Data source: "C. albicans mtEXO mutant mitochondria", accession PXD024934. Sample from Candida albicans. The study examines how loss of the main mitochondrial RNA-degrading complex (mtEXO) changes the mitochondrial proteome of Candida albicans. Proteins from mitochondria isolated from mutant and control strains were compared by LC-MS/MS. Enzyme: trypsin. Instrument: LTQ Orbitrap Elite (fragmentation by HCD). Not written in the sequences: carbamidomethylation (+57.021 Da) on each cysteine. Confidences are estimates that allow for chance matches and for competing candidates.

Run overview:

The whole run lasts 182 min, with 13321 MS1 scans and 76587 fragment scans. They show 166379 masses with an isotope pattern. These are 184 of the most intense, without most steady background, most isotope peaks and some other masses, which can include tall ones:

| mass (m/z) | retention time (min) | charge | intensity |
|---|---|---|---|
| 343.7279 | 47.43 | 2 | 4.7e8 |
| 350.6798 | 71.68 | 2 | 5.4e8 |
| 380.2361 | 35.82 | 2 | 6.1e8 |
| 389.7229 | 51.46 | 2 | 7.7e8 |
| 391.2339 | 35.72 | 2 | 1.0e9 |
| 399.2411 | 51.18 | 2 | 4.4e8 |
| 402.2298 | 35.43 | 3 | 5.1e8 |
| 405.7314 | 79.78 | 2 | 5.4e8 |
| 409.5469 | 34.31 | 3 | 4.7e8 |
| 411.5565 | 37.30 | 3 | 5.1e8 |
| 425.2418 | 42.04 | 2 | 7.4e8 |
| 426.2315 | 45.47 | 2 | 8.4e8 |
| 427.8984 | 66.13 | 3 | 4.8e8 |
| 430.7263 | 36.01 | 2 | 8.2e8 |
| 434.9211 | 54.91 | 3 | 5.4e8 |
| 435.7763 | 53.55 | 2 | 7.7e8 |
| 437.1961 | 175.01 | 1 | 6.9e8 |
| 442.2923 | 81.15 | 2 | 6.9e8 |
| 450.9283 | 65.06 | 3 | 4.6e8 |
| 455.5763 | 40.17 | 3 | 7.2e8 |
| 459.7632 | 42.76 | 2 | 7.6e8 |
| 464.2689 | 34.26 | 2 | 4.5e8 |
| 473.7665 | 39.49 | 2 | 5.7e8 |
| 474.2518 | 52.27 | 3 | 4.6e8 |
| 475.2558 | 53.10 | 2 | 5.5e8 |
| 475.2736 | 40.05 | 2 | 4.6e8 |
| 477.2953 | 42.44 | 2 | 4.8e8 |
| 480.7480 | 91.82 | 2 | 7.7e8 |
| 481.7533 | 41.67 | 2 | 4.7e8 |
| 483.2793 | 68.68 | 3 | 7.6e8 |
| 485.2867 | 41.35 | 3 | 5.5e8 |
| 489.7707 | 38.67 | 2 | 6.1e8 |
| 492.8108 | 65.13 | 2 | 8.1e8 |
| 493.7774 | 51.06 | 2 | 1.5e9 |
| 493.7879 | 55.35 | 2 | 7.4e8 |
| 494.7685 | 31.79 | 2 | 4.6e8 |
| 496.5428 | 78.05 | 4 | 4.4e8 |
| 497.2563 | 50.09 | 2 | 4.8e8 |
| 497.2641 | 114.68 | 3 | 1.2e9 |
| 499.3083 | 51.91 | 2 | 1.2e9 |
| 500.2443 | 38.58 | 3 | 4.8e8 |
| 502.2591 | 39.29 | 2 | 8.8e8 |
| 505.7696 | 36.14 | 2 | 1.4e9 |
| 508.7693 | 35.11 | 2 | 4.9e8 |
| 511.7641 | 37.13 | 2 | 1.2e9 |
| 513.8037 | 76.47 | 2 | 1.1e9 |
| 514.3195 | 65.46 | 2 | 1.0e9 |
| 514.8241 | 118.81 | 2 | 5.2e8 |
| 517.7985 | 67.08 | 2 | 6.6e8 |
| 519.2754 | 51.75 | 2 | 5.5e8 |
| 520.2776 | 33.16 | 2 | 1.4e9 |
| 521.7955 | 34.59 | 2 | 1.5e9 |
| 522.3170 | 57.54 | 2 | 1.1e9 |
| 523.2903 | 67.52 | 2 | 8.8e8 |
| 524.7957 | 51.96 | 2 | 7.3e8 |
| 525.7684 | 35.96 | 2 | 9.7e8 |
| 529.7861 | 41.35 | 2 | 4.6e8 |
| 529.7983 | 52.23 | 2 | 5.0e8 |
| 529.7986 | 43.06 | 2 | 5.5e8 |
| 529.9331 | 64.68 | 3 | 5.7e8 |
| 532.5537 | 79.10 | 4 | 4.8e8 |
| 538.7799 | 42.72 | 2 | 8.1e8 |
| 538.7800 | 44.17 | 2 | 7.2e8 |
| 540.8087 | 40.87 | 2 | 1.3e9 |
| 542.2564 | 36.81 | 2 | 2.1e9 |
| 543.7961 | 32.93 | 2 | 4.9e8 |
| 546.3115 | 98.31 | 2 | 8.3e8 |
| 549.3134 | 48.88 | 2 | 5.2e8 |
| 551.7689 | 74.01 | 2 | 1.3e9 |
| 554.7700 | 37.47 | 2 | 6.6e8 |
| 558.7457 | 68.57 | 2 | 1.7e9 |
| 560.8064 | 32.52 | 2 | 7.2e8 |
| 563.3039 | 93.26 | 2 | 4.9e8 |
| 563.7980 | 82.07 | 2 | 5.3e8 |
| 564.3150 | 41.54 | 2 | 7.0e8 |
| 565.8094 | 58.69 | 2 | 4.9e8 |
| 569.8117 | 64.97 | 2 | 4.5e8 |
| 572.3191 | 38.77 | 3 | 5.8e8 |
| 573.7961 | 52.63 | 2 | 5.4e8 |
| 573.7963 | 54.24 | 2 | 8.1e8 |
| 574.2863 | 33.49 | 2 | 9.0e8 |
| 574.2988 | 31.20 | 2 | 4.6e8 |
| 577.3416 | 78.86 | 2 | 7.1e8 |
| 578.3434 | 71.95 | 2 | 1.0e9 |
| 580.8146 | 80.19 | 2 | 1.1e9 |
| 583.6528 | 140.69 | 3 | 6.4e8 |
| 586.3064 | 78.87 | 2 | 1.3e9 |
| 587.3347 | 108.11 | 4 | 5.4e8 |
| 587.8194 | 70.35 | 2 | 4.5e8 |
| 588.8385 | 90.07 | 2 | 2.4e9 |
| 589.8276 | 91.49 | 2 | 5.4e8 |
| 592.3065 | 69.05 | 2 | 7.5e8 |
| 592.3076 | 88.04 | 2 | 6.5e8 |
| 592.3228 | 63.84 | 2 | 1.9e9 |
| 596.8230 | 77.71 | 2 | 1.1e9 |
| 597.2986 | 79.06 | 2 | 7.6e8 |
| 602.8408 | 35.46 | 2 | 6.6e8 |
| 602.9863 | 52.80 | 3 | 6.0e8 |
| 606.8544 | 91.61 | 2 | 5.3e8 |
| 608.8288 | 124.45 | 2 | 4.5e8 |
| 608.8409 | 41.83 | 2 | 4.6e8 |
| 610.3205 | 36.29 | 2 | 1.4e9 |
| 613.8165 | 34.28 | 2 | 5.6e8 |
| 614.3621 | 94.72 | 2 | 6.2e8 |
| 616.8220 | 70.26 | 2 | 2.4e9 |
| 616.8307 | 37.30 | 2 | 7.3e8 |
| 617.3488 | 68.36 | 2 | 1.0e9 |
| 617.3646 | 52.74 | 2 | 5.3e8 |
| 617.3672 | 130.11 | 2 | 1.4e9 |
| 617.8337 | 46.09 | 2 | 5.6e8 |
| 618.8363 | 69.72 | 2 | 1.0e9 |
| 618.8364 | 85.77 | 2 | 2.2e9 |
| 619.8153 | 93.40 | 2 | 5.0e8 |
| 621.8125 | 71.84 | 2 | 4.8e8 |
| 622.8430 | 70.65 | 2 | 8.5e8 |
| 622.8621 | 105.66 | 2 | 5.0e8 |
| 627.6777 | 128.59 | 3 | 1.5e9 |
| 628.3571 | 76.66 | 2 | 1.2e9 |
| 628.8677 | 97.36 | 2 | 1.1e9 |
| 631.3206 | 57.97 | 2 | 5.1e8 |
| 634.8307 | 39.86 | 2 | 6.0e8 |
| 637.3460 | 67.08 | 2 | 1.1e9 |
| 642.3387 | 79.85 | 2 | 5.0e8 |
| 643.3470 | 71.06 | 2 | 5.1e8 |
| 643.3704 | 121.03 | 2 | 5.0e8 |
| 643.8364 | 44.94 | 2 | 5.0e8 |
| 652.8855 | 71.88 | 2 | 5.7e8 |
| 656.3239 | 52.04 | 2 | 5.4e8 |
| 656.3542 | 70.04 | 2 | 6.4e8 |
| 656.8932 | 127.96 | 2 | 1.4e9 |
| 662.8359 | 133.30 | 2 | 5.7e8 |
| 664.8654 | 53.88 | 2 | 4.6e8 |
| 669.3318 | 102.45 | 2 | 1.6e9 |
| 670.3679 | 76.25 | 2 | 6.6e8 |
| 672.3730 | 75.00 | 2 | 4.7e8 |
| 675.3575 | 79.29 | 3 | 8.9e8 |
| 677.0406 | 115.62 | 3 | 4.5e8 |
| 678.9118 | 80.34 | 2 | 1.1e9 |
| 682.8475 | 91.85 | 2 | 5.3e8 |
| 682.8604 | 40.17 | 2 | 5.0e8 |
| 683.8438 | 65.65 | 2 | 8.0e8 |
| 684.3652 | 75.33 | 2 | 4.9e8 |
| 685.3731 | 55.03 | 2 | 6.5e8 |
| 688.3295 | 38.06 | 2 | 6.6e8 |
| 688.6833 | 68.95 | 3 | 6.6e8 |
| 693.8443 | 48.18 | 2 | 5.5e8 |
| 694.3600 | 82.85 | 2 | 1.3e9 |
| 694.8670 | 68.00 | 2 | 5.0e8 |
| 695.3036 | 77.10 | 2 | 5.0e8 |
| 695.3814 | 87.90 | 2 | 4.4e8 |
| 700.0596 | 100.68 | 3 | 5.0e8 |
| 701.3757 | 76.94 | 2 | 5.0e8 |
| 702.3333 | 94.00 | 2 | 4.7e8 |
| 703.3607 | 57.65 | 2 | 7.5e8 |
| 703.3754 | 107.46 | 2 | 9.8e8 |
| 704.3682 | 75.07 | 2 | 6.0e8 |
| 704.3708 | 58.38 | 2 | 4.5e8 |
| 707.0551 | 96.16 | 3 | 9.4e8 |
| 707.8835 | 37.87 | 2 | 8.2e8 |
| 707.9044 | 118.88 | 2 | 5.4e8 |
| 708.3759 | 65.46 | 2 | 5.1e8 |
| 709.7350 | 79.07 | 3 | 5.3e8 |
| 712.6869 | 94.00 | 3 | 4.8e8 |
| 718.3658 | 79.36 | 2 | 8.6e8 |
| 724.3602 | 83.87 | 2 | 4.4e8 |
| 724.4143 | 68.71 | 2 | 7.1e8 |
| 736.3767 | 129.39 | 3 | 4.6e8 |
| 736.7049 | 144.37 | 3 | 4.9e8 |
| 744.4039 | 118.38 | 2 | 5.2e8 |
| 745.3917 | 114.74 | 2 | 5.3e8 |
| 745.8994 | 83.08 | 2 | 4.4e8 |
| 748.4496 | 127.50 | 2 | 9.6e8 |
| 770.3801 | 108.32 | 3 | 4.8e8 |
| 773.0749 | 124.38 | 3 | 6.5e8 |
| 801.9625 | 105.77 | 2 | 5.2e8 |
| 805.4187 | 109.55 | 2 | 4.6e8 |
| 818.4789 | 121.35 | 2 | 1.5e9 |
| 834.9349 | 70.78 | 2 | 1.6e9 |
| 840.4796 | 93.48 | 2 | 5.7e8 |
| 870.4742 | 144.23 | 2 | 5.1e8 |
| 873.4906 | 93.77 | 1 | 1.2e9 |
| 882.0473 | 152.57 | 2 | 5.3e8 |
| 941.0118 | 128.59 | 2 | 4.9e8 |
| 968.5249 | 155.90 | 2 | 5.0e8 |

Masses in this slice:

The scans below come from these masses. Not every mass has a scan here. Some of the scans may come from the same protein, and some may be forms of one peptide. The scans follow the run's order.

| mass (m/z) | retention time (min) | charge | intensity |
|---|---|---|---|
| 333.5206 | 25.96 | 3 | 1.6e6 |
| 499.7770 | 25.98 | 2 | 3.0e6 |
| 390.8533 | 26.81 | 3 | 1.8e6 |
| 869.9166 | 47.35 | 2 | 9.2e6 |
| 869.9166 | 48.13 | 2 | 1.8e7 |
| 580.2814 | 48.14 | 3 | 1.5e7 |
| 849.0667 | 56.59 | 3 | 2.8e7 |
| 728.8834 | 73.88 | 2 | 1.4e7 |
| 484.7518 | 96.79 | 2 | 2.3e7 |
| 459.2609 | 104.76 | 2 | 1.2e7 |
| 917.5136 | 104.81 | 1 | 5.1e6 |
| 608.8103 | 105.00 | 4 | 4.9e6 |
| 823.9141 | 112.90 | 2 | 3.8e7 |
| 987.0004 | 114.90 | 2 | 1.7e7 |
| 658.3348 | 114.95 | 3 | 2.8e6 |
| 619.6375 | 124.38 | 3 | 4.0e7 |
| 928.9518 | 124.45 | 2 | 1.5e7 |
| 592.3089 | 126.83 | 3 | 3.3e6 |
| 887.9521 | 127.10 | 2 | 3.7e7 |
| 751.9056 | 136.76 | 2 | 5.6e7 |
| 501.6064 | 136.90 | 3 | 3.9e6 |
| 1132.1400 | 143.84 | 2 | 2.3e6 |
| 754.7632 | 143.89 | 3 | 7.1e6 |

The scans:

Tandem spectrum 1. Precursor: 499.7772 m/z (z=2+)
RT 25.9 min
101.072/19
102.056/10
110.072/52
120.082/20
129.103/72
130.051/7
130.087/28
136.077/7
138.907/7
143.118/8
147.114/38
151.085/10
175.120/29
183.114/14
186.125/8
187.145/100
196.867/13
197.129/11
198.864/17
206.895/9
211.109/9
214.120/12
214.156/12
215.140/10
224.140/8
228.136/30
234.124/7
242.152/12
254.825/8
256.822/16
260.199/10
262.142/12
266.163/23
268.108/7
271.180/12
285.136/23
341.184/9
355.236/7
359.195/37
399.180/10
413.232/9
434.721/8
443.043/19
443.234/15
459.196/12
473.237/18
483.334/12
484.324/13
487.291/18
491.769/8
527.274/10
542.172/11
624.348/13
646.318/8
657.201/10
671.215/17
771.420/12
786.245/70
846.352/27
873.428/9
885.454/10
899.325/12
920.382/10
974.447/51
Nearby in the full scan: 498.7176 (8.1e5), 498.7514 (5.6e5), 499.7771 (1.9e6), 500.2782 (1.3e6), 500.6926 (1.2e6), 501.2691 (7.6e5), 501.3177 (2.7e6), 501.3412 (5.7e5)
Sequence: INFHKPDK
Chance of being right: 99%
Explained peaks: 147.114 is y(1), 262.142 is y(2), 359.195 is y(3), 487.291 is y(4), 624.348 is y(5), 771.420 is y(6), 443.234 is y(7)(2+), 228.136 is b(2), 129.103 is y(1)-18, 130.087 is y(1)-17, 341.184 is y(3)-18, 434.721 is y(7)-17(2+), 211.109 is b(2)-17, 399.180 is NFH internal, 413.232 is FHK internal, 527.274 is NFHK internal, 110.072 is H immonium, 120.082 is F immonium

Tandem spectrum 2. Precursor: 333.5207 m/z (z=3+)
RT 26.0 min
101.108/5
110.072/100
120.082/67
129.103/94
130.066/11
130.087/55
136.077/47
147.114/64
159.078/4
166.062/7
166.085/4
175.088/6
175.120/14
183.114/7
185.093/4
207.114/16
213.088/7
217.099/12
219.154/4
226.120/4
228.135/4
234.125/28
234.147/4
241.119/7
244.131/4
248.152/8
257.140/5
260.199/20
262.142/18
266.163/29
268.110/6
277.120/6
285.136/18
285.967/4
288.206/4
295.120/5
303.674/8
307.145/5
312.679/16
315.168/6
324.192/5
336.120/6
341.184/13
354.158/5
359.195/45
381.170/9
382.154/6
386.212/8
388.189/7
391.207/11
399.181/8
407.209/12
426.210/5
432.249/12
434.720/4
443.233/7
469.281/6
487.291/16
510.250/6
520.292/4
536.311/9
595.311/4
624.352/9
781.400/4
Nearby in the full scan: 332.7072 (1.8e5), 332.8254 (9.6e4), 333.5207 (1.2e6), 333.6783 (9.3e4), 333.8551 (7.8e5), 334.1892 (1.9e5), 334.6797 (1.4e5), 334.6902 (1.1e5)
The same neutral mass as scan 1, in a different charge state and at about the same time. Shared peaks include scan 1's b(2), y(1), y(2), y(3), y(4), y(5) and y(7)(2+).
Sequence: INFHKPDK
Chance of being right: 99%
Explained peaks: 147.114 is y(1), 262.142 is y(2), 359.195 is y(3), 487.291 is y(4), 624.352 is y(5), 312.679 is y(5)(2+), 386.212 is y(6)(2+), 443.233 is y(7)(2+), 228.135 is b(2), 129.103 is y(1)-18, 130.087 is y(1)-17, 244.131 is y(2)-18, 341.184 is y(3)-18, 469.281 is y(4)-18, 303.674 is y(5)-18(2+), 434.720 is y(7)-17(2+), 185.093 is PD-28 internal, 213.088 is PD internal, 257.140 is FH-28 internal, 266.163 is HK internal, 285.136 is FH internal, 399.181 is NFH internal, 101.108 is K immonium, 110.072 is H immonium, 120.082 is F immonium

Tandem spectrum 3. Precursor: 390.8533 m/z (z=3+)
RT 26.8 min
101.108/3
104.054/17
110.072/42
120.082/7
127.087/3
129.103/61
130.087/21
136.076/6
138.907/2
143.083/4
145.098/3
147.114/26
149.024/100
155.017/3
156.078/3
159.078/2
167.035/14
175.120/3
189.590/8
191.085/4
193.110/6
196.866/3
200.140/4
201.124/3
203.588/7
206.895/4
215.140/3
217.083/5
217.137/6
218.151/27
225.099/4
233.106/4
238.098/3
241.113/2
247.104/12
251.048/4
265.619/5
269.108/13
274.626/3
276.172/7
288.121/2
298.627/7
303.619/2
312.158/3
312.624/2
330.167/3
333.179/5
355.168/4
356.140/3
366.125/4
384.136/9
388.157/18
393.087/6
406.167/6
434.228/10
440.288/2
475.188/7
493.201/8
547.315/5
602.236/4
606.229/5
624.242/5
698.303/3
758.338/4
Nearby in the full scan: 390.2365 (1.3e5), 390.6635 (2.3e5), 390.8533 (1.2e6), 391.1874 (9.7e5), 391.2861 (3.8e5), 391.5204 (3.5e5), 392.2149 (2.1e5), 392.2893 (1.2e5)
Sequence: HMHSMITDAK
Chance of being right: 99%
Explained peaks: 147.114 is y(1), 218.151 is y(2), 333.179 is y(3), 434.228 is y(4), 547.315 is y(5), 269.108 is b(2), 406.167 is b(3), 203.588 is b(3)(2+), 493.201 is b(4), 247.104 is b(4)(2+), 624.242 is b(5), 312.624 is b(5)(2+), 129.103 is y(1)-18, 130.087 is y(1)-17, 200.140 is y(2)-18, 201.124 is y(2)-17, 388.157 is b(3)-18, 475.188 is b(4)-18, 238.098 is b(4)-18(2+), 606.229 is b(5)-18, 303.619 is b(5)-18(2+), 241.113 is a(2), 215.140 is IT internal, 217.083 is TD internal, 225.099 is HS internal, 288.121 is TDA internal, 312.158 is ITD-18 internal, 330.167 is ITD internal, 356.140 is MHS internal, 101.108 is K immonium, 104.054 is M immonium, 110.072 is H immonium

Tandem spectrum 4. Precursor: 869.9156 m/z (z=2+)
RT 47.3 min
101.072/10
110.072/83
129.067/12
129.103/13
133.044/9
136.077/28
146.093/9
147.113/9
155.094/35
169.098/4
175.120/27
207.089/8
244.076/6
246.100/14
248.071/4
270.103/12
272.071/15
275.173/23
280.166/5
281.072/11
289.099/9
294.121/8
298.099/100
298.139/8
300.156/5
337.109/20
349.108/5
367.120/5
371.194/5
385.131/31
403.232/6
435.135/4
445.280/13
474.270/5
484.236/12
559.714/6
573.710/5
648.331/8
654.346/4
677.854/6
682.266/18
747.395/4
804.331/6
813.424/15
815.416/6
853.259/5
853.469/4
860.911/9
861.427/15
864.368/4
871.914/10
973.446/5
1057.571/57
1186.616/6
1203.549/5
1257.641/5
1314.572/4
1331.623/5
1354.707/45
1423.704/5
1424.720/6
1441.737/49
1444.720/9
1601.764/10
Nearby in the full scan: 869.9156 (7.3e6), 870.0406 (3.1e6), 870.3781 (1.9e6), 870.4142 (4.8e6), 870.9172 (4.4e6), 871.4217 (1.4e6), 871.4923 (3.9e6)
Sequence: HCSPAEPVNVTASVDR
Chance of being right: 99%
Explained peaks: 175.120 is y(1), 648.331 is y(6), 747.395 is y(7), 1057.571 is y(10), 1186.616 is y(11), 1257.641 is y(12), 1354.707 is y(13), 677.854 is y(13)(2+), 1441.737 is y(14), 1601.764 is y(15), 298.099 is b(2), 385.131 is b(3), 682.266 is b(6), 1424.720 is y(14)-17, 367.120 is b(3)-18, 270.103 is a(2), 860.911 is parent-18(2+), 169.098 is PA internal, 248.071 is CS internal, 298.139 is PAE internal, 110.072 is H immonium, 133.044 is C(cam) immonium
Another precursor seems to contribute: QCYSCGDVGHIQTECPNQAQGAK (3+, m/z 870.04): 147.113 is y(1), 275.173 is y(3), 289.099 is b(2), 403.232 is y(4), 474.270 is y(5), 813.424 is y(8), 1203.549 is y(11)

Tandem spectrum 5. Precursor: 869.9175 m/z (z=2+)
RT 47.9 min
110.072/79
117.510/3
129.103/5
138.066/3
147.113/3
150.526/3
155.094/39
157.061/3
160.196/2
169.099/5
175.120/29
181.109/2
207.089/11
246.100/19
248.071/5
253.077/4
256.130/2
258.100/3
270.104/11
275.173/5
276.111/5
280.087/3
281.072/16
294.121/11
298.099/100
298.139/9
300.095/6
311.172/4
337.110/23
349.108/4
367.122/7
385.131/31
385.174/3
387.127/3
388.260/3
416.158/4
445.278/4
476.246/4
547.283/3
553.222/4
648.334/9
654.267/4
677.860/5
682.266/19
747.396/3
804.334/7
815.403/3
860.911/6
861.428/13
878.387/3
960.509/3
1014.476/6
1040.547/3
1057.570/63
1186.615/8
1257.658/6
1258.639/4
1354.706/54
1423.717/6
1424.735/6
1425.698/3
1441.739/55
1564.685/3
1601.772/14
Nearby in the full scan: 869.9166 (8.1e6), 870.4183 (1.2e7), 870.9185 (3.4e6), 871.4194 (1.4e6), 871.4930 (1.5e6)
Same precursor as scan 4. Recurring here: that scan's y(7), y(10), y(11), y(12), y(13), y(13)(2+), y(14) and y(15).
Sequence: HCSPAEPVNVTASVDR
Chance of being right: 99%
Explained peaks: 175.120 is y(1), 476.246 is y(4), 547.283 is y(5), 648.334 is y(6), 747.396 is y(7), 960.509 is y(9), 1057.570 is y(10), 1186.615 is y(11), 1257.658 is y(12), 1354.706 is y(13), 677.860 is y(13)(2+), 1441.739 is y(14), 1601.772 is y(15), 298.099 is b(2), 385.131 is b(3), 553.222 is b(5), 682.266 is b(6), 878.387 is b(8), 1040.547 is y(10)-17, 1423.717 is y(14)-18, 280.087 is b(2)-18, 367.122 is b(3)-18, 270.104 is a(2), 654.267 is a(6), 860.911 is parent-18(2+), 169.099 is PA internal, 248.071 is CS internal, 256.130 is SPA internal, 311.172 is PVN internal, 385.174 is SPAE internal, 110.072 is H immonium

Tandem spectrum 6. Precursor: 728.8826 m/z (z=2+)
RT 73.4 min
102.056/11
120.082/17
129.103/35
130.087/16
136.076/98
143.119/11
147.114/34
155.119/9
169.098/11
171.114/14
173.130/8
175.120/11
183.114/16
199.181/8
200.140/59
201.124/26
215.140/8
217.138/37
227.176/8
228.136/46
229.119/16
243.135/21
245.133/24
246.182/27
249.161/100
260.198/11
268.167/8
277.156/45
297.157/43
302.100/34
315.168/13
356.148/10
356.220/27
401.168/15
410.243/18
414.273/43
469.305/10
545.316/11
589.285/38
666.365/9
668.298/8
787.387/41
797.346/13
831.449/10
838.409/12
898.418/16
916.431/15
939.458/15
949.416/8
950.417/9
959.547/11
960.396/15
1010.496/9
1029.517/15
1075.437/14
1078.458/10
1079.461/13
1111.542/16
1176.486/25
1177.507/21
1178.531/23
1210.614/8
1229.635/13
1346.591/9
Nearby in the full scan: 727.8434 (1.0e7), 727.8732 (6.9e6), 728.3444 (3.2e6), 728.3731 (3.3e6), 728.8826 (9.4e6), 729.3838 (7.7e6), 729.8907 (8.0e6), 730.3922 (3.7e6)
Sequence: NLSLIEPTPEESK
Chance of being right: 99%
Explained peaks: 147.114 is y(1), 589.285 is y(5), 787.387 is y(7), 916.431 is y(8), 1029.517 is y(9), 1229.635 is y(11), 228.136 is b(2), 315.168 is b(3), 129.103 is y(1)-18, 130.087 is y(1)-17, 898.418 is y(8)-18, 297.157 is b(3)-18, 410.243 is b(4)-18, 200.140 is a(2), 356.148 is PEE internal, 356.220 is LIE internal, 102.056 is E immonium
Another precursor seems to contribute: YIVEECDMPAVK (2+, m/z 727.34): 246.182 is y(2), 277.156 is b(2), 414.273 is y(4), 545.316 is y(5), 949.416 is y(8), 1078.458 is y(9)

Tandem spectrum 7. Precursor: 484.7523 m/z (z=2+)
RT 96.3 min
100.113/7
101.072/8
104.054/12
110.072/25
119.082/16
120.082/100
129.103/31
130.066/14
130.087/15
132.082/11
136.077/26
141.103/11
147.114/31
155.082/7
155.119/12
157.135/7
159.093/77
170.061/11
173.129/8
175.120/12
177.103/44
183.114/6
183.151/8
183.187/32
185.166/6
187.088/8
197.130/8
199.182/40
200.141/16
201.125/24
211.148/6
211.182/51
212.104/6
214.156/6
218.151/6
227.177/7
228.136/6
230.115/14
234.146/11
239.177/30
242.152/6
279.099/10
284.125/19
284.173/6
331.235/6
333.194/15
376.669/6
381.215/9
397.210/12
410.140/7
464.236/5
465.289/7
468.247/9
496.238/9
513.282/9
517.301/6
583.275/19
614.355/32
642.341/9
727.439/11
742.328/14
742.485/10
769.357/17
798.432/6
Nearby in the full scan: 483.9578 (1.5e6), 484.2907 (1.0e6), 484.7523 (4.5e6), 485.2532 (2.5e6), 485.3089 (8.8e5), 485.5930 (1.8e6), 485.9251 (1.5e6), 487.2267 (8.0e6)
Sequence: LIYDMWK
Chance of being right: 95%
Explained peaks: 147.114 is y(1), 333.194 is y(2), 464.236 is y(3), 742.328 is y(5), 227.177 is b(2), 129.103 is y(1)-18, 130.087 is y(1)-17, 199.182 is a(2), 410.140 is YDM internal, 104.054 is M immonium, 136.077 is Y immonium, 159.093 is W immonium

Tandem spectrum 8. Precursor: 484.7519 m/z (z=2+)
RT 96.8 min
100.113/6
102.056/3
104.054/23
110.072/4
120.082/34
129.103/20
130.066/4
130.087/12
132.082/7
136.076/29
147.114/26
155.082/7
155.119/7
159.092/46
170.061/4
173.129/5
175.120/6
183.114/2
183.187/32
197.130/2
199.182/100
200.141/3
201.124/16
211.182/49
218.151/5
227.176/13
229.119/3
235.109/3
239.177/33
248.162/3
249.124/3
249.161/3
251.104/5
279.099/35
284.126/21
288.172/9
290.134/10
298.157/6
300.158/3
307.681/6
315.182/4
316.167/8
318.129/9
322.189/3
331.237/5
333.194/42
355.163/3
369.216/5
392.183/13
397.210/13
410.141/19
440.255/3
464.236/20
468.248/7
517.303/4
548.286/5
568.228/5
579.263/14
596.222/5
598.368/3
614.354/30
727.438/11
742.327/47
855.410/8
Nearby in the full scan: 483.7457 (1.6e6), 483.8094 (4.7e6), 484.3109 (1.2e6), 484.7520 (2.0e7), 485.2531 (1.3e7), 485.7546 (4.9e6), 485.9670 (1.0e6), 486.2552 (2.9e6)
The same precursor as scan 7. Shared peaks include scan 7's b(2), y(1), y(2), y(3) and y(5).
Sequence: LIYDMWK
Chance of being right: 99%
Explained peaks: 147.114 is y(1), 333.194 is y(2), 464.236 is y(3), 579.263 is y(4), 290.134 is y(4)(2+), 742.327 is y(5), 855.410 is y(6), 227.176 is b(2), 129.103 is y(1)-18, 130.087 is y(1)-17, 315.182 is y(2)-18, 316.167 is y(2)-17, 199.182 is a(2), 251.104 is YD-28 internal, 279.099 is YD internal, 318.129 is MW internal, 392.183 is IYD internal, 410.141 is YDM internal, 596.222 is YDMW internal, 104.054 is M immonium, 136.076 is Y immonium, 159.092 is W immonium

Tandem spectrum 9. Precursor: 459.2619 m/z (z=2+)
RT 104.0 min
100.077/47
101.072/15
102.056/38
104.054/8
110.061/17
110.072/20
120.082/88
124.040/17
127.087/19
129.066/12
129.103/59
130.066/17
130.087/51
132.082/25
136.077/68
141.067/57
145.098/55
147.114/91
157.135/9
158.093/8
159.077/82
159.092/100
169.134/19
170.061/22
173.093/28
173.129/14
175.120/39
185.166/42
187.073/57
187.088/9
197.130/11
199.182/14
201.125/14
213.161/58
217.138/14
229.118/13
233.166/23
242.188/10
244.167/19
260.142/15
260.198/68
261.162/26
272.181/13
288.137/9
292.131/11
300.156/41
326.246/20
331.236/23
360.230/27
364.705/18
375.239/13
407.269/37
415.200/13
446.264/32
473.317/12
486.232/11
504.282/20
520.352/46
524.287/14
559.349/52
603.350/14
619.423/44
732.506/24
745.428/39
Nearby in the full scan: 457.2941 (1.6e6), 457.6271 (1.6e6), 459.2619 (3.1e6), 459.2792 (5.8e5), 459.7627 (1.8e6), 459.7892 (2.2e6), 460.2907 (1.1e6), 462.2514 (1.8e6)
Sequence: ATWLDALK
Chance of being right: 99%
Explained peaks: 147.114 is y(1), 260.198 is y(2), 331.236 is y(3), 446.264 is y(4), 559.349 is y(5), 745.428 is y(6), 173.093 is b(2), 129.103 is y(1)-18, 130.087 is y(1)-17, 242.188 is y(2)-18, 364.705 is y(6)-17(2+), 145.098 is a(2), 415.200 is WLD internal, 159.092 is W immonium
Another precursor seems to contribute: GEIVLFLK (2+, m/z 459.79): 187.073 is b(2), 300.156 is b(3), 407.269 is y(3), 520.352 is y(4), 619.423 is y(5), 732.506 is y(6)

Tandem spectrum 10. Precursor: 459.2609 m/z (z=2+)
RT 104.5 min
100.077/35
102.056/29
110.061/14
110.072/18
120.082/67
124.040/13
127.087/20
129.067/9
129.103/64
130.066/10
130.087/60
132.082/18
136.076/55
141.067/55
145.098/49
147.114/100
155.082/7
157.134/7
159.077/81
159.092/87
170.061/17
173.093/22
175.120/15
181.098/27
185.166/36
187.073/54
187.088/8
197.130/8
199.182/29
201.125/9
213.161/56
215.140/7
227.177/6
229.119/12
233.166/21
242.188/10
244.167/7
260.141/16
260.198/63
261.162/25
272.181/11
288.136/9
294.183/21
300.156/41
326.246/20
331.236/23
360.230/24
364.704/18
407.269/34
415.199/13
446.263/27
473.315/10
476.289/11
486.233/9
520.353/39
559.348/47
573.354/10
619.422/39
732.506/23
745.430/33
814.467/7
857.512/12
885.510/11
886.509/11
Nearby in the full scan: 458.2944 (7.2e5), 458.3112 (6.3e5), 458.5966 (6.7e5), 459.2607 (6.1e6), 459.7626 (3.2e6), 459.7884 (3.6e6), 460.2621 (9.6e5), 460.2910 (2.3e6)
Same precursor as scan 9. Recurring here: scan 9's b(2), y(1), y(2), y(3), y(4), y(5) and y(6).
Sequence: ATWLDALK
Chance of being right: 99%
Explained peaks: 147.114 is y(1), 260.198 is y(2), 331.236 is y(3), 446.263 is y(4), 559.348 is y(5), 745.430 is y(6), 173.093 is b(2), 129.103 is y(1)-18, 130.087 is y(1)-17, 242.188 is y(2)-18, 364.704 is y(6)-17(2+), 155.082 is b(2)-18, 145.098 is a(2), 415.199 is WLD internal, 159.092 is W immonium
Another precursor seems to contribute: GEIVLFLK (2+, m/z 459.79): 187.073 is b(2), 300.156 is b(3), 407.269 is y(3), 520.353 is y(4), 619.422 is y(5), 732.506 is y(6)

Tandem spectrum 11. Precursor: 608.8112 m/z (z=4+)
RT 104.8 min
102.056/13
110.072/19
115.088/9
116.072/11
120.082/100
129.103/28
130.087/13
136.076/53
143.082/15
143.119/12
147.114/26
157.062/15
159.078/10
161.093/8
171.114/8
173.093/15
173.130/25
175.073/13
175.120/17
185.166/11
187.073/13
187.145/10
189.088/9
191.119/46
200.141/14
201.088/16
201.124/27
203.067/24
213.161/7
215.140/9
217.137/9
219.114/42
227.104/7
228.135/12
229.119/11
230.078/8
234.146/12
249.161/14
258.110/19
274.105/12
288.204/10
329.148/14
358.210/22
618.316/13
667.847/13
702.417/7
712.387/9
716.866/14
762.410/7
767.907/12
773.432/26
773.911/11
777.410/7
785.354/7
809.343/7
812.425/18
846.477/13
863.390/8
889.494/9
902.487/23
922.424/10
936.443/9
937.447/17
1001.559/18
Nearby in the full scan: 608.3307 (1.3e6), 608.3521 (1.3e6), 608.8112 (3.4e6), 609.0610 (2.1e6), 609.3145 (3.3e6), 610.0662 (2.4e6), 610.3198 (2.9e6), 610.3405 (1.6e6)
Sequence: SDAADAAATILSELHDEKVHPNK
Chance of being right: 60%
Explained peaks: 147.114 is y(1), 358.210 is y(3), 716.866 is y(12)(2+), 203.067 is b(2), 274.105 is b(3), 129.103 is y(1)-18, 130.087 is y(1)-17, 175.073 is a(2), 102.056 is E immonium, 110.072 is H immonium

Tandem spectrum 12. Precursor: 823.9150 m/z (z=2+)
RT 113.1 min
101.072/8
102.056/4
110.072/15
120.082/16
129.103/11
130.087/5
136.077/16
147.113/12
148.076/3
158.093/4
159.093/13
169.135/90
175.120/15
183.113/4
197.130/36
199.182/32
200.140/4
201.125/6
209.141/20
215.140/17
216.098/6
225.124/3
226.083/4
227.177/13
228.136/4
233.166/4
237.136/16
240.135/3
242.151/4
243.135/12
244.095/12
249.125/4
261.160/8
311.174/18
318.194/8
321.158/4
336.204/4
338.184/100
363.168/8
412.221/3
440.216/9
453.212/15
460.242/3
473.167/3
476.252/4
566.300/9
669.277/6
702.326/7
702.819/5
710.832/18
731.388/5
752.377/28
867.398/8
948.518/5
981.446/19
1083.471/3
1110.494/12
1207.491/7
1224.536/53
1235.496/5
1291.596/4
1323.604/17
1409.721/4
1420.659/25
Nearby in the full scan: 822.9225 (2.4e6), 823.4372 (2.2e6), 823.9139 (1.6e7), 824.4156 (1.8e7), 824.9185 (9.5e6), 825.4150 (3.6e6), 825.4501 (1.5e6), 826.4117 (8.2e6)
Sequence: LLPVNENDWIDYR
Chance of being right: 99%
Explained peaks: 175.120 is y(1), 338.184 is y(2), 453.212 is y(3), 566.300 is y(4), 752.377 is y(5), 867.398 is y(6), 981.446 is y(7), 1110.494 is y(8), 1224.536 is y(9), 1323.604 is y(10), 1420.659 is y(11), 710.832 is y(11)(2+), 227.177 is b(2), 158.093 is y(1)-17, 321.158 is y(2)-17, 702.326 is y(11)-17(2+), 199.182 is a(2), 169.135 is PV-28 internal, 197.130 is PV internal, 216.098 is NE-28 internal, 226.083 is NE-18 internal, 244.095 is NE internal, 311.174 is PVN internal, 440.216 is PVNE internal, 473.167 is NEND internal, 102.056 is E immonium, 136.077 is Y immonium, 159.093 is W immonium

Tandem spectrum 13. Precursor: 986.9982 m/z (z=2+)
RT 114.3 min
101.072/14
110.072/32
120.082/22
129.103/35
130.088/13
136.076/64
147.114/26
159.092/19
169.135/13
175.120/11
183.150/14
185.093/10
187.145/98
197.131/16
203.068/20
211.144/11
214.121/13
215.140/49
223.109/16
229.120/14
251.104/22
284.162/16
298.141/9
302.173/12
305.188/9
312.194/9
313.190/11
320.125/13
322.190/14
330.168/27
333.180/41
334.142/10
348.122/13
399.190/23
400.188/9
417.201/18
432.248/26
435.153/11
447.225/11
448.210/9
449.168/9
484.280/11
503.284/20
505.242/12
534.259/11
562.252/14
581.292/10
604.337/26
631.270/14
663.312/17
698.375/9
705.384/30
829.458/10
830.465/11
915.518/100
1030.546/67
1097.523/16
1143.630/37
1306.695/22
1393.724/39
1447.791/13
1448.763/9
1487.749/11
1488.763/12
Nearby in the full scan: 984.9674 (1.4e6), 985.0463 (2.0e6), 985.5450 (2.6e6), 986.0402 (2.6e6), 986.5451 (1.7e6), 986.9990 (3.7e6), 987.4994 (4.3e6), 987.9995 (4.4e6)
Sequence: TLDSYSYIDPITTAVGEK
Chance of being right: 99%
Explained peaks: 147.114 is y(1), 333.180 is y(3), 432.248 is y(4), 503.284 is y(5), 604.337 is y(6), 705.384 is y(7), 915.518 is y(9), 1030.546 is y(10), 1143.630 is y(11), 1306.695 is y(12), 1393.724 is y(13), 215.140 is b(2), 330.168 is b(3), 417.201 is b(4), 129.103 is y(1)-18, 130.088 is y(1)-17, 197.131 is b(2)-18, 399.190 is b(4)-18, 562.252 is b(5)-18, 187.145 is a(2), 302.173 is a(3), 183.150 is PI-28 internal, 203.068 is DS internal, 211.144 is PI internal, 223.109 is SY-28 internal, 229.120 is LD internal, 251.104 is SY internal, 312.194 is PIT internal, 484.280 is PITTA internal, 136.076 is Y immonium

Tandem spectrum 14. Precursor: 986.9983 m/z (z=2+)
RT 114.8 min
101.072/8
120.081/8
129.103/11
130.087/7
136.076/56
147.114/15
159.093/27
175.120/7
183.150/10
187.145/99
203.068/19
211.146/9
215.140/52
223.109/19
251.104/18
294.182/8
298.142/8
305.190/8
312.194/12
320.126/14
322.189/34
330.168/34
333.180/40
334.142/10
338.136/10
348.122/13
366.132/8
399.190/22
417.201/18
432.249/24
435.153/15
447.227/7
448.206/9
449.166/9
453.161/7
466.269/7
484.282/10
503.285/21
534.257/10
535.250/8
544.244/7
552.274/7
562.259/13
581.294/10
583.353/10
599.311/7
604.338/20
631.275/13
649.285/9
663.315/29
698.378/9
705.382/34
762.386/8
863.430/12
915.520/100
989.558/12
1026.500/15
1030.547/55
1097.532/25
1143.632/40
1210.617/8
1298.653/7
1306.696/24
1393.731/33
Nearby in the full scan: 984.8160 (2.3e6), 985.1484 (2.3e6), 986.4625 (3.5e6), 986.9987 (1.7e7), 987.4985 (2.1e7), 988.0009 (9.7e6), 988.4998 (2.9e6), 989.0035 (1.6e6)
Same precursor as scan 13. Recurring here: scan 13's y(5), y(6), y(7), y(9), y(10), y(11), y(12) and y(13).
Sequence: TLDSYSYIDPITTAVGEK
Chance of being right: 99%
Explained peaks: 147.114 is y(1), 333.180 is y(3), 432.249 is y(4), 503.285 is y(5), 604.338 is y(6), 705.382 is y(7), 915.520 is y(9), 1030.547 is y(10), 1143.632 is y(11), 1306.696 is y(12), 1393.731 is y(13), 215.140 is b(2), 330.168 is b(3), 417.201 is b(4), 129.103 is y(1)-18, 130.087 is y(1)-17, 399.190 is b(4)-18, 562.259 is b(5)-18, 649.285 is b(6)-18, 187.145 is a(2), 183.150 is PI-28 internal, 203.068 is DS internal, 211.146 is PI internal, 223.109 is SY-28 internal, 251.104 is SY internal, 294.182 is PIT-18 internal, 312.194 is PIT internal, 320.126 is SYS-18 internal, 338.136 is SYS internal, 348.122 is DSY-18 internal, 366.132 is DSY internal, 453.161 is DSYS internal, 484.282 is PITTA internal, 136.076 is Y immonium
Another precursor seems to contribute: GNWSETSIAYTVPEDFR (2+, m/z 986.46): 175.120 is y(1), 322.189 is y(2), 663.315 is y(5), 762.386 is y(6), 863.430 is y(7), 1026.500 is y(8), 1097.532 is y(9), 1210.617 is y(10)

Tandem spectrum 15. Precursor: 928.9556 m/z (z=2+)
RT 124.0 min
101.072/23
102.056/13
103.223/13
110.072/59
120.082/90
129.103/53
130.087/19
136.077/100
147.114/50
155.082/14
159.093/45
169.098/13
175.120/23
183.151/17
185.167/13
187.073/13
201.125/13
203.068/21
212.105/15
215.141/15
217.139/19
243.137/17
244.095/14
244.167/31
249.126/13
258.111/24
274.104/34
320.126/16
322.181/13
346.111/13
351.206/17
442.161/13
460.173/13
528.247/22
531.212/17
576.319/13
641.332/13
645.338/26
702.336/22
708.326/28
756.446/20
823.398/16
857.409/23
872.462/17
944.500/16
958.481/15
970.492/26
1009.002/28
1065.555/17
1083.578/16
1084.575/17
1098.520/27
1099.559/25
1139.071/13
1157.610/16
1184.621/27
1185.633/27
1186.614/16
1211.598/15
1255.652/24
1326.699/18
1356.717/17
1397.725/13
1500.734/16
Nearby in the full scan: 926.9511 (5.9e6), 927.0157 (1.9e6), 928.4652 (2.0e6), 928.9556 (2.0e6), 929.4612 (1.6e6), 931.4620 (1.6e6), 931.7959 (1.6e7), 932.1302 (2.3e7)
Sequence: SDAADAAATILSELHDEK
Chance of being right: 99%
Explained peaks: 147.114 is y(1), 528.247 is y(4), 641.332 is y(5), 857.409 is y(7), 970.492 is y(8), 1083.578 is y(9), 1184.621 is y(10), 1255.652 is y(11), 1326.699 is y(12), 1397.725 is y(13), 203.068 is b(2), 274.104 is b(3), 460.173 is b(5), 531.212 is b(6), 129.103 is y(1)-18, 130.087 is y(1)-17, 1065.555 is y(9)-18, 442.161 is b(5)-18, 258.111 is DAA internal, 102.056 is E immonium, 110.072 is H immonium, 1084.575 is y(9) M+1, 1185.633 is y(10) M+1

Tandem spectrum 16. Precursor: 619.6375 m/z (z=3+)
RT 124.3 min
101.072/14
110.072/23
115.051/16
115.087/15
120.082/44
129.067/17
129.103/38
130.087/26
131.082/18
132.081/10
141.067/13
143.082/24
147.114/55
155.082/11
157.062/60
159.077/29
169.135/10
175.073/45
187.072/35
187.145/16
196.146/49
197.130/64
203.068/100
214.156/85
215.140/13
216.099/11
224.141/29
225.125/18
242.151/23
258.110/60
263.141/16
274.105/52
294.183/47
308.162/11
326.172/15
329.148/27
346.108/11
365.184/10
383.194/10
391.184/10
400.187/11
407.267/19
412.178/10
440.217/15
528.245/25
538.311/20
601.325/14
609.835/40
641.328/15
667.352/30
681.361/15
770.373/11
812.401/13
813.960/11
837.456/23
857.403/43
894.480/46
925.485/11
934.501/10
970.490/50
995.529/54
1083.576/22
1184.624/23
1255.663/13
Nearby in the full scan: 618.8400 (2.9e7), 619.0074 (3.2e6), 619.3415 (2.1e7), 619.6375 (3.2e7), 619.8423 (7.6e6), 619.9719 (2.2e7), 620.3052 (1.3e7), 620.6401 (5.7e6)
Same neutral mass as scan 15, at another charge and at about the same time. The peaks in common include scan 15's y(1), y(4), y(5), y(7), y(8), y(9), y(10) and y(11).
Sequence: SDAADAAATILSELHDEK
Chance of being right: 99%
Explained peaks: 147.114 is y(1), 391.184 is y(3), 528.245 is y(4), 641.328 is y(5), 770.373 is y(6), 857.403 is y(7), 970.490 is y(8), 1083.576 is y(9), 1184.624 is y(10), 1255.663 is y(11), 203.068 is b(2), 274.105 is b(3), 129.103 is y(1)-18, 130.087 is y(1)-17, 175.073 is a(2), 258.110 is DAA internal, 329.148 is AADA internal, 110.072 is H immonium
Another precursor seems to contribute: QLTGGIEMLFK (2+, m/z 618.84): 242.151 is b(2), 294.183 is y(2), 407.267 is y(3), 538.311 is y(4), 667.352 is y(5), 837.456 is y(7), 894.480 is y(8), 995.529 is y(9)

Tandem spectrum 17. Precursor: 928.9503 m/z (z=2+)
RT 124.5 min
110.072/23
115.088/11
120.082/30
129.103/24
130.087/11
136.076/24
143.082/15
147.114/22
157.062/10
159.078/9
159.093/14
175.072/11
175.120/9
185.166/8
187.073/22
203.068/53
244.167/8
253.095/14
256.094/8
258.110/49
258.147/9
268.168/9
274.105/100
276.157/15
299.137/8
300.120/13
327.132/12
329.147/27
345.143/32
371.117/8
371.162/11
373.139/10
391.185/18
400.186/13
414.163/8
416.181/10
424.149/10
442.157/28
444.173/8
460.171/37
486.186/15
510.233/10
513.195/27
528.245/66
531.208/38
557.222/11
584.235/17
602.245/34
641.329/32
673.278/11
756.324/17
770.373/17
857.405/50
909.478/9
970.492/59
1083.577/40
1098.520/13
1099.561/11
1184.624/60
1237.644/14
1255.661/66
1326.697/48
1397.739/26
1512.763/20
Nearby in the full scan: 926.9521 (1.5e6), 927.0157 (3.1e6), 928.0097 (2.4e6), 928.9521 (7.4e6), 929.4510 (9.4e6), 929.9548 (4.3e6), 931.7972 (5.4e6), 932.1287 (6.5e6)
Same neutral mass as scan 16, in a different charge state and at about the same time. Shared peaks include that scan's y(4), y(5), y(6), y(7), y(8), y(9), y(10) and y(11).
Sequence: SDAADAAATILSELHDEK
Chance of being right: 99%
Explained peaks: 147.114 is y(1), 276.157 is y(2), 391.185 is y(3), 528.245 is y(4), 641.329 is y(5), 770.373 is y(6), 857.405 is y(7), 970.492 is y(8), 1083.577 is y(9), 1184.624 is y(10), 1255.661 is y(11), 1326.697 is y(12), 1397.739 is y(13), 1512.763 is y(14), 203.068 is b(2), 274.105 is b(3), 345.143 is b(4), 460.171 is b(5), 531.208 is b(6), 602.245 is b(7), 673.278 is b(8), 129.103 is y(1)-18, 130.087 is y(1)-17, 258.147 is y(2)-18, 510.233 is y(4)-18, 1237.644 is y(11)-18, 256.094 is b(3)-18, 327.132 is b(4)-18, 442.157 is b(5)-18, 513.195 is b(6)-18, 584.235 is b(7)-18, 756.324 is b(9)-18, 175.072 is a(2), 115.088 is AA-28 internal, 143.082 is AA internal, 159.078 is DA-28 internal, 187.073 is DA internal, 253.095 is HD internal, 258.110 is DAA internal, 329.147 is AADA internal, 373.139 is DAAD internal, 110.072 is H immonium

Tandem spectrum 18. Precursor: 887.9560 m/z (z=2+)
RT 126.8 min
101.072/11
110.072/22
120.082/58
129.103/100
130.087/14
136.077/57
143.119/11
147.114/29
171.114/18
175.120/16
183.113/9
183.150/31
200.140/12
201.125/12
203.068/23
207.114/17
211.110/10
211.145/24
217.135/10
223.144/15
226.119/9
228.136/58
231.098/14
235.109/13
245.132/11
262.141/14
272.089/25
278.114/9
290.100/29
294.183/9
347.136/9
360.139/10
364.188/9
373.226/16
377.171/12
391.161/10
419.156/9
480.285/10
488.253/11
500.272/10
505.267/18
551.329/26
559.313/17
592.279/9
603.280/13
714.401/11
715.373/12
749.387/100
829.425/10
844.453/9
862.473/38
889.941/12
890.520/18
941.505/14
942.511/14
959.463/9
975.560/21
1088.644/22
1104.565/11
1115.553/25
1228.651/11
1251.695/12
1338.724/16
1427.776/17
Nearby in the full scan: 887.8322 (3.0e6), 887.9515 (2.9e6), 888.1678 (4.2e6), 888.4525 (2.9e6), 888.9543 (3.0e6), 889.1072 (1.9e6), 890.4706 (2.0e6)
Sequence: SDSFSYLILPFKDDK
Chance of being right: 99%
Explained peaks: 147.114 is y(1), 262.141 is y(2), 377.171 is y(3), 505.267 is y(4), 749.387 is y(6), 862.473 is y(7), 975.560 is y(8), 1088.644 is y(9), 1251.695 is y(10), 1338.724 is y(11), 203.068 is b(2), 290.100 is b(3), 129.103 is y(1)-18, 130.087 is y(1)-17, 360.139 is y(3)-17, 844.453 is y(7)-18, 272.089 is b(3)-18, 419.156 is b(4)-18, 183.150 is LP-28 internal, 207.114 is SF-28 internal, 211.145 is LP internal, 217.135 is PF-28 internal, 235.109 is SF internal, 245.132 is PF internal, 364.188 is SYL internal, 373.226 is PFK internal, 488.253 is PFKD internal, 603.280 is PFKDD internal, 120.082 is F immonium, 136.077 is Y immonium

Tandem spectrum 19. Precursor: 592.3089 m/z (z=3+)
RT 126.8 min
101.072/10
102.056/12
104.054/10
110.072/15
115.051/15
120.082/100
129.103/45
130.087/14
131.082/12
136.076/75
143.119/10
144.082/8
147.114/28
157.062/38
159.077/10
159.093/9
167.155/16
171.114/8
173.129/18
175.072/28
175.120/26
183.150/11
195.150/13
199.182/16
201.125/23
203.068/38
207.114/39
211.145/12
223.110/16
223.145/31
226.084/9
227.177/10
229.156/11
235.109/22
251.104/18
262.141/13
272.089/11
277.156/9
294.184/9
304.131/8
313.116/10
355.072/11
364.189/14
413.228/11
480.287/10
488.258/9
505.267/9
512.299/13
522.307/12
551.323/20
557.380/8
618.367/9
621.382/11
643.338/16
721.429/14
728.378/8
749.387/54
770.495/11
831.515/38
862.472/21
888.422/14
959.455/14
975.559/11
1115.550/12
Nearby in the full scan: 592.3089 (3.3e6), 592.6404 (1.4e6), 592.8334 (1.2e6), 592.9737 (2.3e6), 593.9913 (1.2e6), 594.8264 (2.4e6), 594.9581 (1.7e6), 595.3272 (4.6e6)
The same neutral mass as scan 18, at another charge and at about the same time. Recurring here: that scan's b(2), y(1), y(2), y(4), y(6), y(7) and y(8).
Sequence: SDSFSYLILPFKDDK
Chance of being right: 90%
Explained peaks: 147.114 is y(1), 262.141 is y(2), 505.267 is y(4), 749.387 is y(6), 862.472 is y(7), 975.559 is y(8), 203.068 is b(2), 129.103 is y(1)-18, 130.087 is y(1)-17, 272.089 is b(3)-18, 175.072 is a(2), 364.189 is SYL internal, 120.082 is F immonium, 136.076 is Y immonium

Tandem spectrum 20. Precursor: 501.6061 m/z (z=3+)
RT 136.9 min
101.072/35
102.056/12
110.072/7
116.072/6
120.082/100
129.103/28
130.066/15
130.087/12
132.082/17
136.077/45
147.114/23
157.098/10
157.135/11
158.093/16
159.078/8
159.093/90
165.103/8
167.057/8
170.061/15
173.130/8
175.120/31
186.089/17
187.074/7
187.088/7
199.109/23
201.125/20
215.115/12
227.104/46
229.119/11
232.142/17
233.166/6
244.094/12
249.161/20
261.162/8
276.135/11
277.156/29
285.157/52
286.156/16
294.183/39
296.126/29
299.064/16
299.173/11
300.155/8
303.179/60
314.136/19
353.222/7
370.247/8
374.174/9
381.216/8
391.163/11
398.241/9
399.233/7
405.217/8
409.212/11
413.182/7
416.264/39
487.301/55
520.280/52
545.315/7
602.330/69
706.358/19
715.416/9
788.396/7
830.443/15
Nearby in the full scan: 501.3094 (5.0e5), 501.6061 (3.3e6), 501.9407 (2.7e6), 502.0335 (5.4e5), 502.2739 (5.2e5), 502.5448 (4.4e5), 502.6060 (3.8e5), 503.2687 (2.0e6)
Sequence: VGQLFQDLDALAGR
Chance of being right: 99%
Explained peaks: 175.120 is y(1), 232.142 is y(2), 303.179 is y(3), 416.264 is y(4), 487.301 is y(5), 602.330 is y(6), 715.416 is y(7), 830.443 is y(8), 157.098 is b(2), 285.157 is b(3), 398.241 is b(4), 545.315 is b(5), 788.396 is b(7), 158.093 is y(1)-17, 215.115 is y(2)-17, 286.156 is y(3)-17, 399.233 is y(4)-17, 381.216 is b(4)-17, 129.103 is a(2), 370.247 is a(4), 159.078 is DA-28 internal, 186.089 is GQ internal, 187.074 is DA internal, 201.125 is DL-28 internal, 229.119 is DL internal, 233.166 is LF-28 internal, 244.094 is QD internal, 261.162 is LF internal, 276.135 is FQ internal, 299.173 is GQL internal, 300.155 is LDA internal, 391.163 is FQD internal, 101.072 is Q immonium, 120.082 is F immonium

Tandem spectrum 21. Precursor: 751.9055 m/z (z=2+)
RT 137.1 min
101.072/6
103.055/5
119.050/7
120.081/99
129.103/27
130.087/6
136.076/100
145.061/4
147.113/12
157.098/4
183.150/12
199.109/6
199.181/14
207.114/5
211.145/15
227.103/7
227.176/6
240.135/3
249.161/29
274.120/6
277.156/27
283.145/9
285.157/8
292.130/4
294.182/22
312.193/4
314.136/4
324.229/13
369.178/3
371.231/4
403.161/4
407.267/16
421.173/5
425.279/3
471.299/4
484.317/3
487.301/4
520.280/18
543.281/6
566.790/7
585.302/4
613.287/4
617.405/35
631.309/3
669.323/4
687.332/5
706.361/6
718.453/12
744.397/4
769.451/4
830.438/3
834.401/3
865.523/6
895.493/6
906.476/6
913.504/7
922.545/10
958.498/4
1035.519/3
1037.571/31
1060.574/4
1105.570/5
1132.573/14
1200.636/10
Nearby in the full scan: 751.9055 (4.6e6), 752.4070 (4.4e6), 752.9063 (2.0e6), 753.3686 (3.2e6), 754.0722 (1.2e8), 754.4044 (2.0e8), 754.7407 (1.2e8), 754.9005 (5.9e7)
The same neutral mass as scan 20, in a different charge state and at about the same time. The peaks in common include scan 20's b(2), b(3), y(5) and y(8).
Sequence: VGQLFQDLDALAGR
Chance of being right: 99%
Explained peaks: 487.301 is y(5), 830.438 is y(8), 958.498 is y(9), 1105.570 is y(10), 157.098 is b(2), 285.157 is b(3), 1200.636 is b(11), 585.302 is y(6)-17, 129.103 is a(2), 101.072 is Q immonium, 120.081 is F immonium

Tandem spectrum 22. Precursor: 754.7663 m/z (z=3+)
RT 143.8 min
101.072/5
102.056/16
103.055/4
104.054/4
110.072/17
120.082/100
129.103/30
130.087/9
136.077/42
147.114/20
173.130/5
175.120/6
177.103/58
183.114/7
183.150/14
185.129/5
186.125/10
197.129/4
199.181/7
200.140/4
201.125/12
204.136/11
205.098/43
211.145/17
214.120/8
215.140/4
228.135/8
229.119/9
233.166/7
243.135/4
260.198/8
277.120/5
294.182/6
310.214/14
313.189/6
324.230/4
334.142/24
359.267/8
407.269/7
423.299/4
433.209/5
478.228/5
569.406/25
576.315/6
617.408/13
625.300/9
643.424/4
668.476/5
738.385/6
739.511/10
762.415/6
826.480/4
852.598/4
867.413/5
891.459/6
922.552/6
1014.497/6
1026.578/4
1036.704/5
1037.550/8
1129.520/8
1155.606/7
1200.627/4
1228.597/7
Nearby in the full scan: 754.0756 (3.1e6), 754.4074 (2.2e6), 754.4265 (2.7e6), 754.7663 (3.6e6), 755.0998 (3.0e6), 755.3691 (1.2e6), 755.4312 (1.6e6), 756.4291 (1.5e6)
Sequence: GFEVIDALHENPSIAVPIVLK picked at isotope +1
Chance of being right: 85%
Explained peaks: 147.114 is y(1), 260.198 is y(2), 359.267 is y(3), 569.406 is y(5), 668.476 is y(6), 739.511 is y(7), 852.598 is y(8), 205.098 is b(2), 334.142 is b(3), 433.209 is b(4), 129.103 is y(1)-18, 130.087 is y(1)-17, 177.103 is a(2), 173.130 is SI-28 internal, 183.114 is SI-18 internal, 183.150 is PI-28 internal, 185.129 is AL internal, 197.129 is VP internal, 201.125 is SI internal, 211.145 is PI internal, 229.119 is EV internal, 277.120 is FE internal, 310.214 is VPI internal, 423.299 is PIVL internal, 102.056 is E immonium, 110.072 is H immonium, 120.082 is F immonium

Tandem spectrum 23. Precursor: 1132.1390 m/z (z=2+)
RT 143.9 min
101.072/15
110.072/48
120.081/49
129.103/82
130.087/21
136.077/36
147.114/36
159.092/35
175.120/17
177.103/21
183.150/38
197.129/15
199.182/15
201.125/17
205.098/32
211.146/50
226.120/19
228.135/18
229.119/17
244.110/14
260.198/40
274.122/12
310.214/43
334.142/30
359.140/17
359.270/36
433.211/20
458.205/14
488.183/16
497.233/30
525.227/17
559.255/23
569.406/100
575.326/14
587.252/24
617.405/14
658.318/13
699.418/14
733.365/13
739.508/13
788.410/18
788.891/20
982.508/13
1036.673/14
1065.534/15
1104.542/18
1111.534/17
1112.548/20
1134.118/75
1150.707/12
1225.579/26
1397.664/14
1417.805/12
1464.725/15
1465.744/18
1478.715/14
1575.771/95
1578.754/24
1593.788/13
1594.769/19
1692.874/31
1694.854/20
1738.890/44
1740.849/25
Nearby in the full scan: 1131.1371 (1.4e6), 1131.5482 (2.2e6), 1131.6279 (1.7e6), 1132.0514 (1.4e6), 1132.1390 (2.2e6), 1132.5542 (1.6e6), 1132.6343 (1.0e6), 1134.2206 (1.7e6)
Sequence: GFEVIDALHENPSIAVPIVLK picked at isotope +2
Chance of being right: 99%
Explained peaks: 147.114 is y(1), 260.198 is y(2), 359.270 is y(3), 569.406 is y(5), 739.508 is y(7), 1036.673 is y(10), 1150.707 is y(11), 205.098 is b(2), 334.142 is b(3), 433.211 is b(4), 982.508 is b(9), 1111.534 is b(10), 1225.579 is b(11), 1593.788 is b(15), 1692.874 is b(16), 129.103 is y(1)-18, 130.087 is y(1)-17, 1575.771 is b(15)-18, 788.891 is b(15)-17(2+), 177.103 is a(2), 183.150 is PI-28 internal, 197.129 is VP internal, 201.125 is SI internal, 211.146 is PI internal, 229.119 is EV internal, 310.214 is VPI internal, 110.072 is H immonium, 120.081 is F immonium

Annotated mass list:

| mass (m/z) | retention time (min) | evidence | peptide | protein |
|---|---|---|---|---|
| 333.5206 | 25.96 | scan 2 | INFHKPDK | HotDog ACOT-type domain-containing protein (Q5A5V8) |
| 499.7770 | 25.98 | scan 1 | INFHKPDK | HotDog ACOT-type domain-containing protein (Q5A5V8) |
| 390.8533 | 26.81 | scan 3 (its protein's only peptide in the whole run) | HMHSMITDAK | SIN3 (rests on one peptide) |
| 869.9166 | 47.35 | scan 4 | HCSPAEPVNVTASVDR | HotDog ACOT-type domain-containing protein (Q5A5V8) |
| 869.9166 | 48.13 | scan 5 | HCSPAEPVNVTASVDR | HotDog ACOT-type domain-containing protein (Q5A5V8) |
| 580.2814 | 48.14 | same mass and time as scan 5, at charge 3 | HCSPAEPVNVTASVDR | HotDog ACOT-type domain-containing protein (Q5A5V8) |
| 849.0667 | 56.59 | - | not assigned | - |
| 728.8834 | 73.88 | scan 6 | NLSLIEPTPEESK | HotDog ACOT-type domain-containing protein (Q5A5V8) |
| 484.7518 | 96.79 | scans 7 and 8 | LIYDMWK | HotDog ACOT-type domain-containing protein (Q5A5V8) |
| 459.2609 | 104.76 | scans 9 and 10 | ATWLDALK | HotDog ACOT-type domain-containing protein (Q5A5V8) |
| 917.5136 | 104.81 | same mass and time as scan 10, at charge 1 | ATWLDALK | HotDog ACOT-type domain-containing protein (Q5A5V8) |
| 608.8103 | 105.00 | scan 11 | SDAADAAATILSELHDEKVHPNK (uncertain) | HotDog ACOT-type domain-containing protein (Q5A5V8), if the peptide is right |
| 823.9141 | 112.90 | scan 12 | LLPVNENDWIDYR | HotDog ACOT-type domain-containing protein (Q5A5V8) |
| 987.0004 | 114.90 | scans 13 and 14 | TLDSYSYIDPITTAVGEK | HotDog ACOT-type domain-containing protein (Q5A5V8) |
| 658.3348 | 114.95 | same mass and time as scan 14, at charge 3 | TLDSYSYIDPITTAVGEK | HotDog ACOT-type domain-containing protein (Q5A5V8) |
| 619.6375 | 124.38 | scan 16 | SDAADAAATILSELHDEK | HotDog ACOT-type domain-containing protein (Q5A5V8) |
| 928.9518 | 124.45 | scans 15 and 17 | SDAADAAATILSELHDEK | HotDog ACOT-type domain-containing protein (Q5A5V8) |
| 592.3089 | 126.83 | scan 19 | SDSFSYLILPFKDDK | HotDog ACOT-type domain-containing protein (Q5A5V8) |
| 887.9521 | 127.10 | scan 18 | SDSFSYLILPFKDDK | HotDog ACOT-type domain-containing protein (Q5A5V8) |
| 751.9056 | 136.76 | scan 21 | VGQLFQDLDALAGR | HotDog ACOT-type domain-containing protein (Q5A5V8) |
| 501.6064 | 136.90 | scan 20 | VGQLFQDLDALAGR | HotDog ACOT-type domain-containing protein (Q5A5V8) |
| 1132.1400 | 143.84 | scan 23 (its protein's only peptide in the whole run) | GFEVIDALHENPSIAVPIVLK picked at isotope +2 | SIN3 (rests on one peptide) |
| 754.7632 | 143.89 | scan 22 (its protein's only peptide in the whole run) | GFEVIDALHENPSIAVPIVLK picked at isotope +1 | SIN3 (rests on one peptide) |

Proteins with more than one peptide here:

- Scans 1, 2, 4, 5, 6, 7, 8, 9, 10, 12, 13, 14, 15, 16, 17, 18, 19, 20 and 21: 10 peptides of HotDog ACOT-type domain-containing protein (CAALFM_C404160WA, Q5A5V8). These scans cover residues 31-38, 45-62, 68-75, 86-103, 106-120, 135-148, 153-168, 249-261 and 276-295 of its 507 residues. Scan 11 may belong here too.
- Scans 3, 22 and 23: 2 peptides of Transcriptional regulator (SIN3, A0A1D8PCC3). These scans cover residues 728-748 and 1105-1114 of its 1411 residues.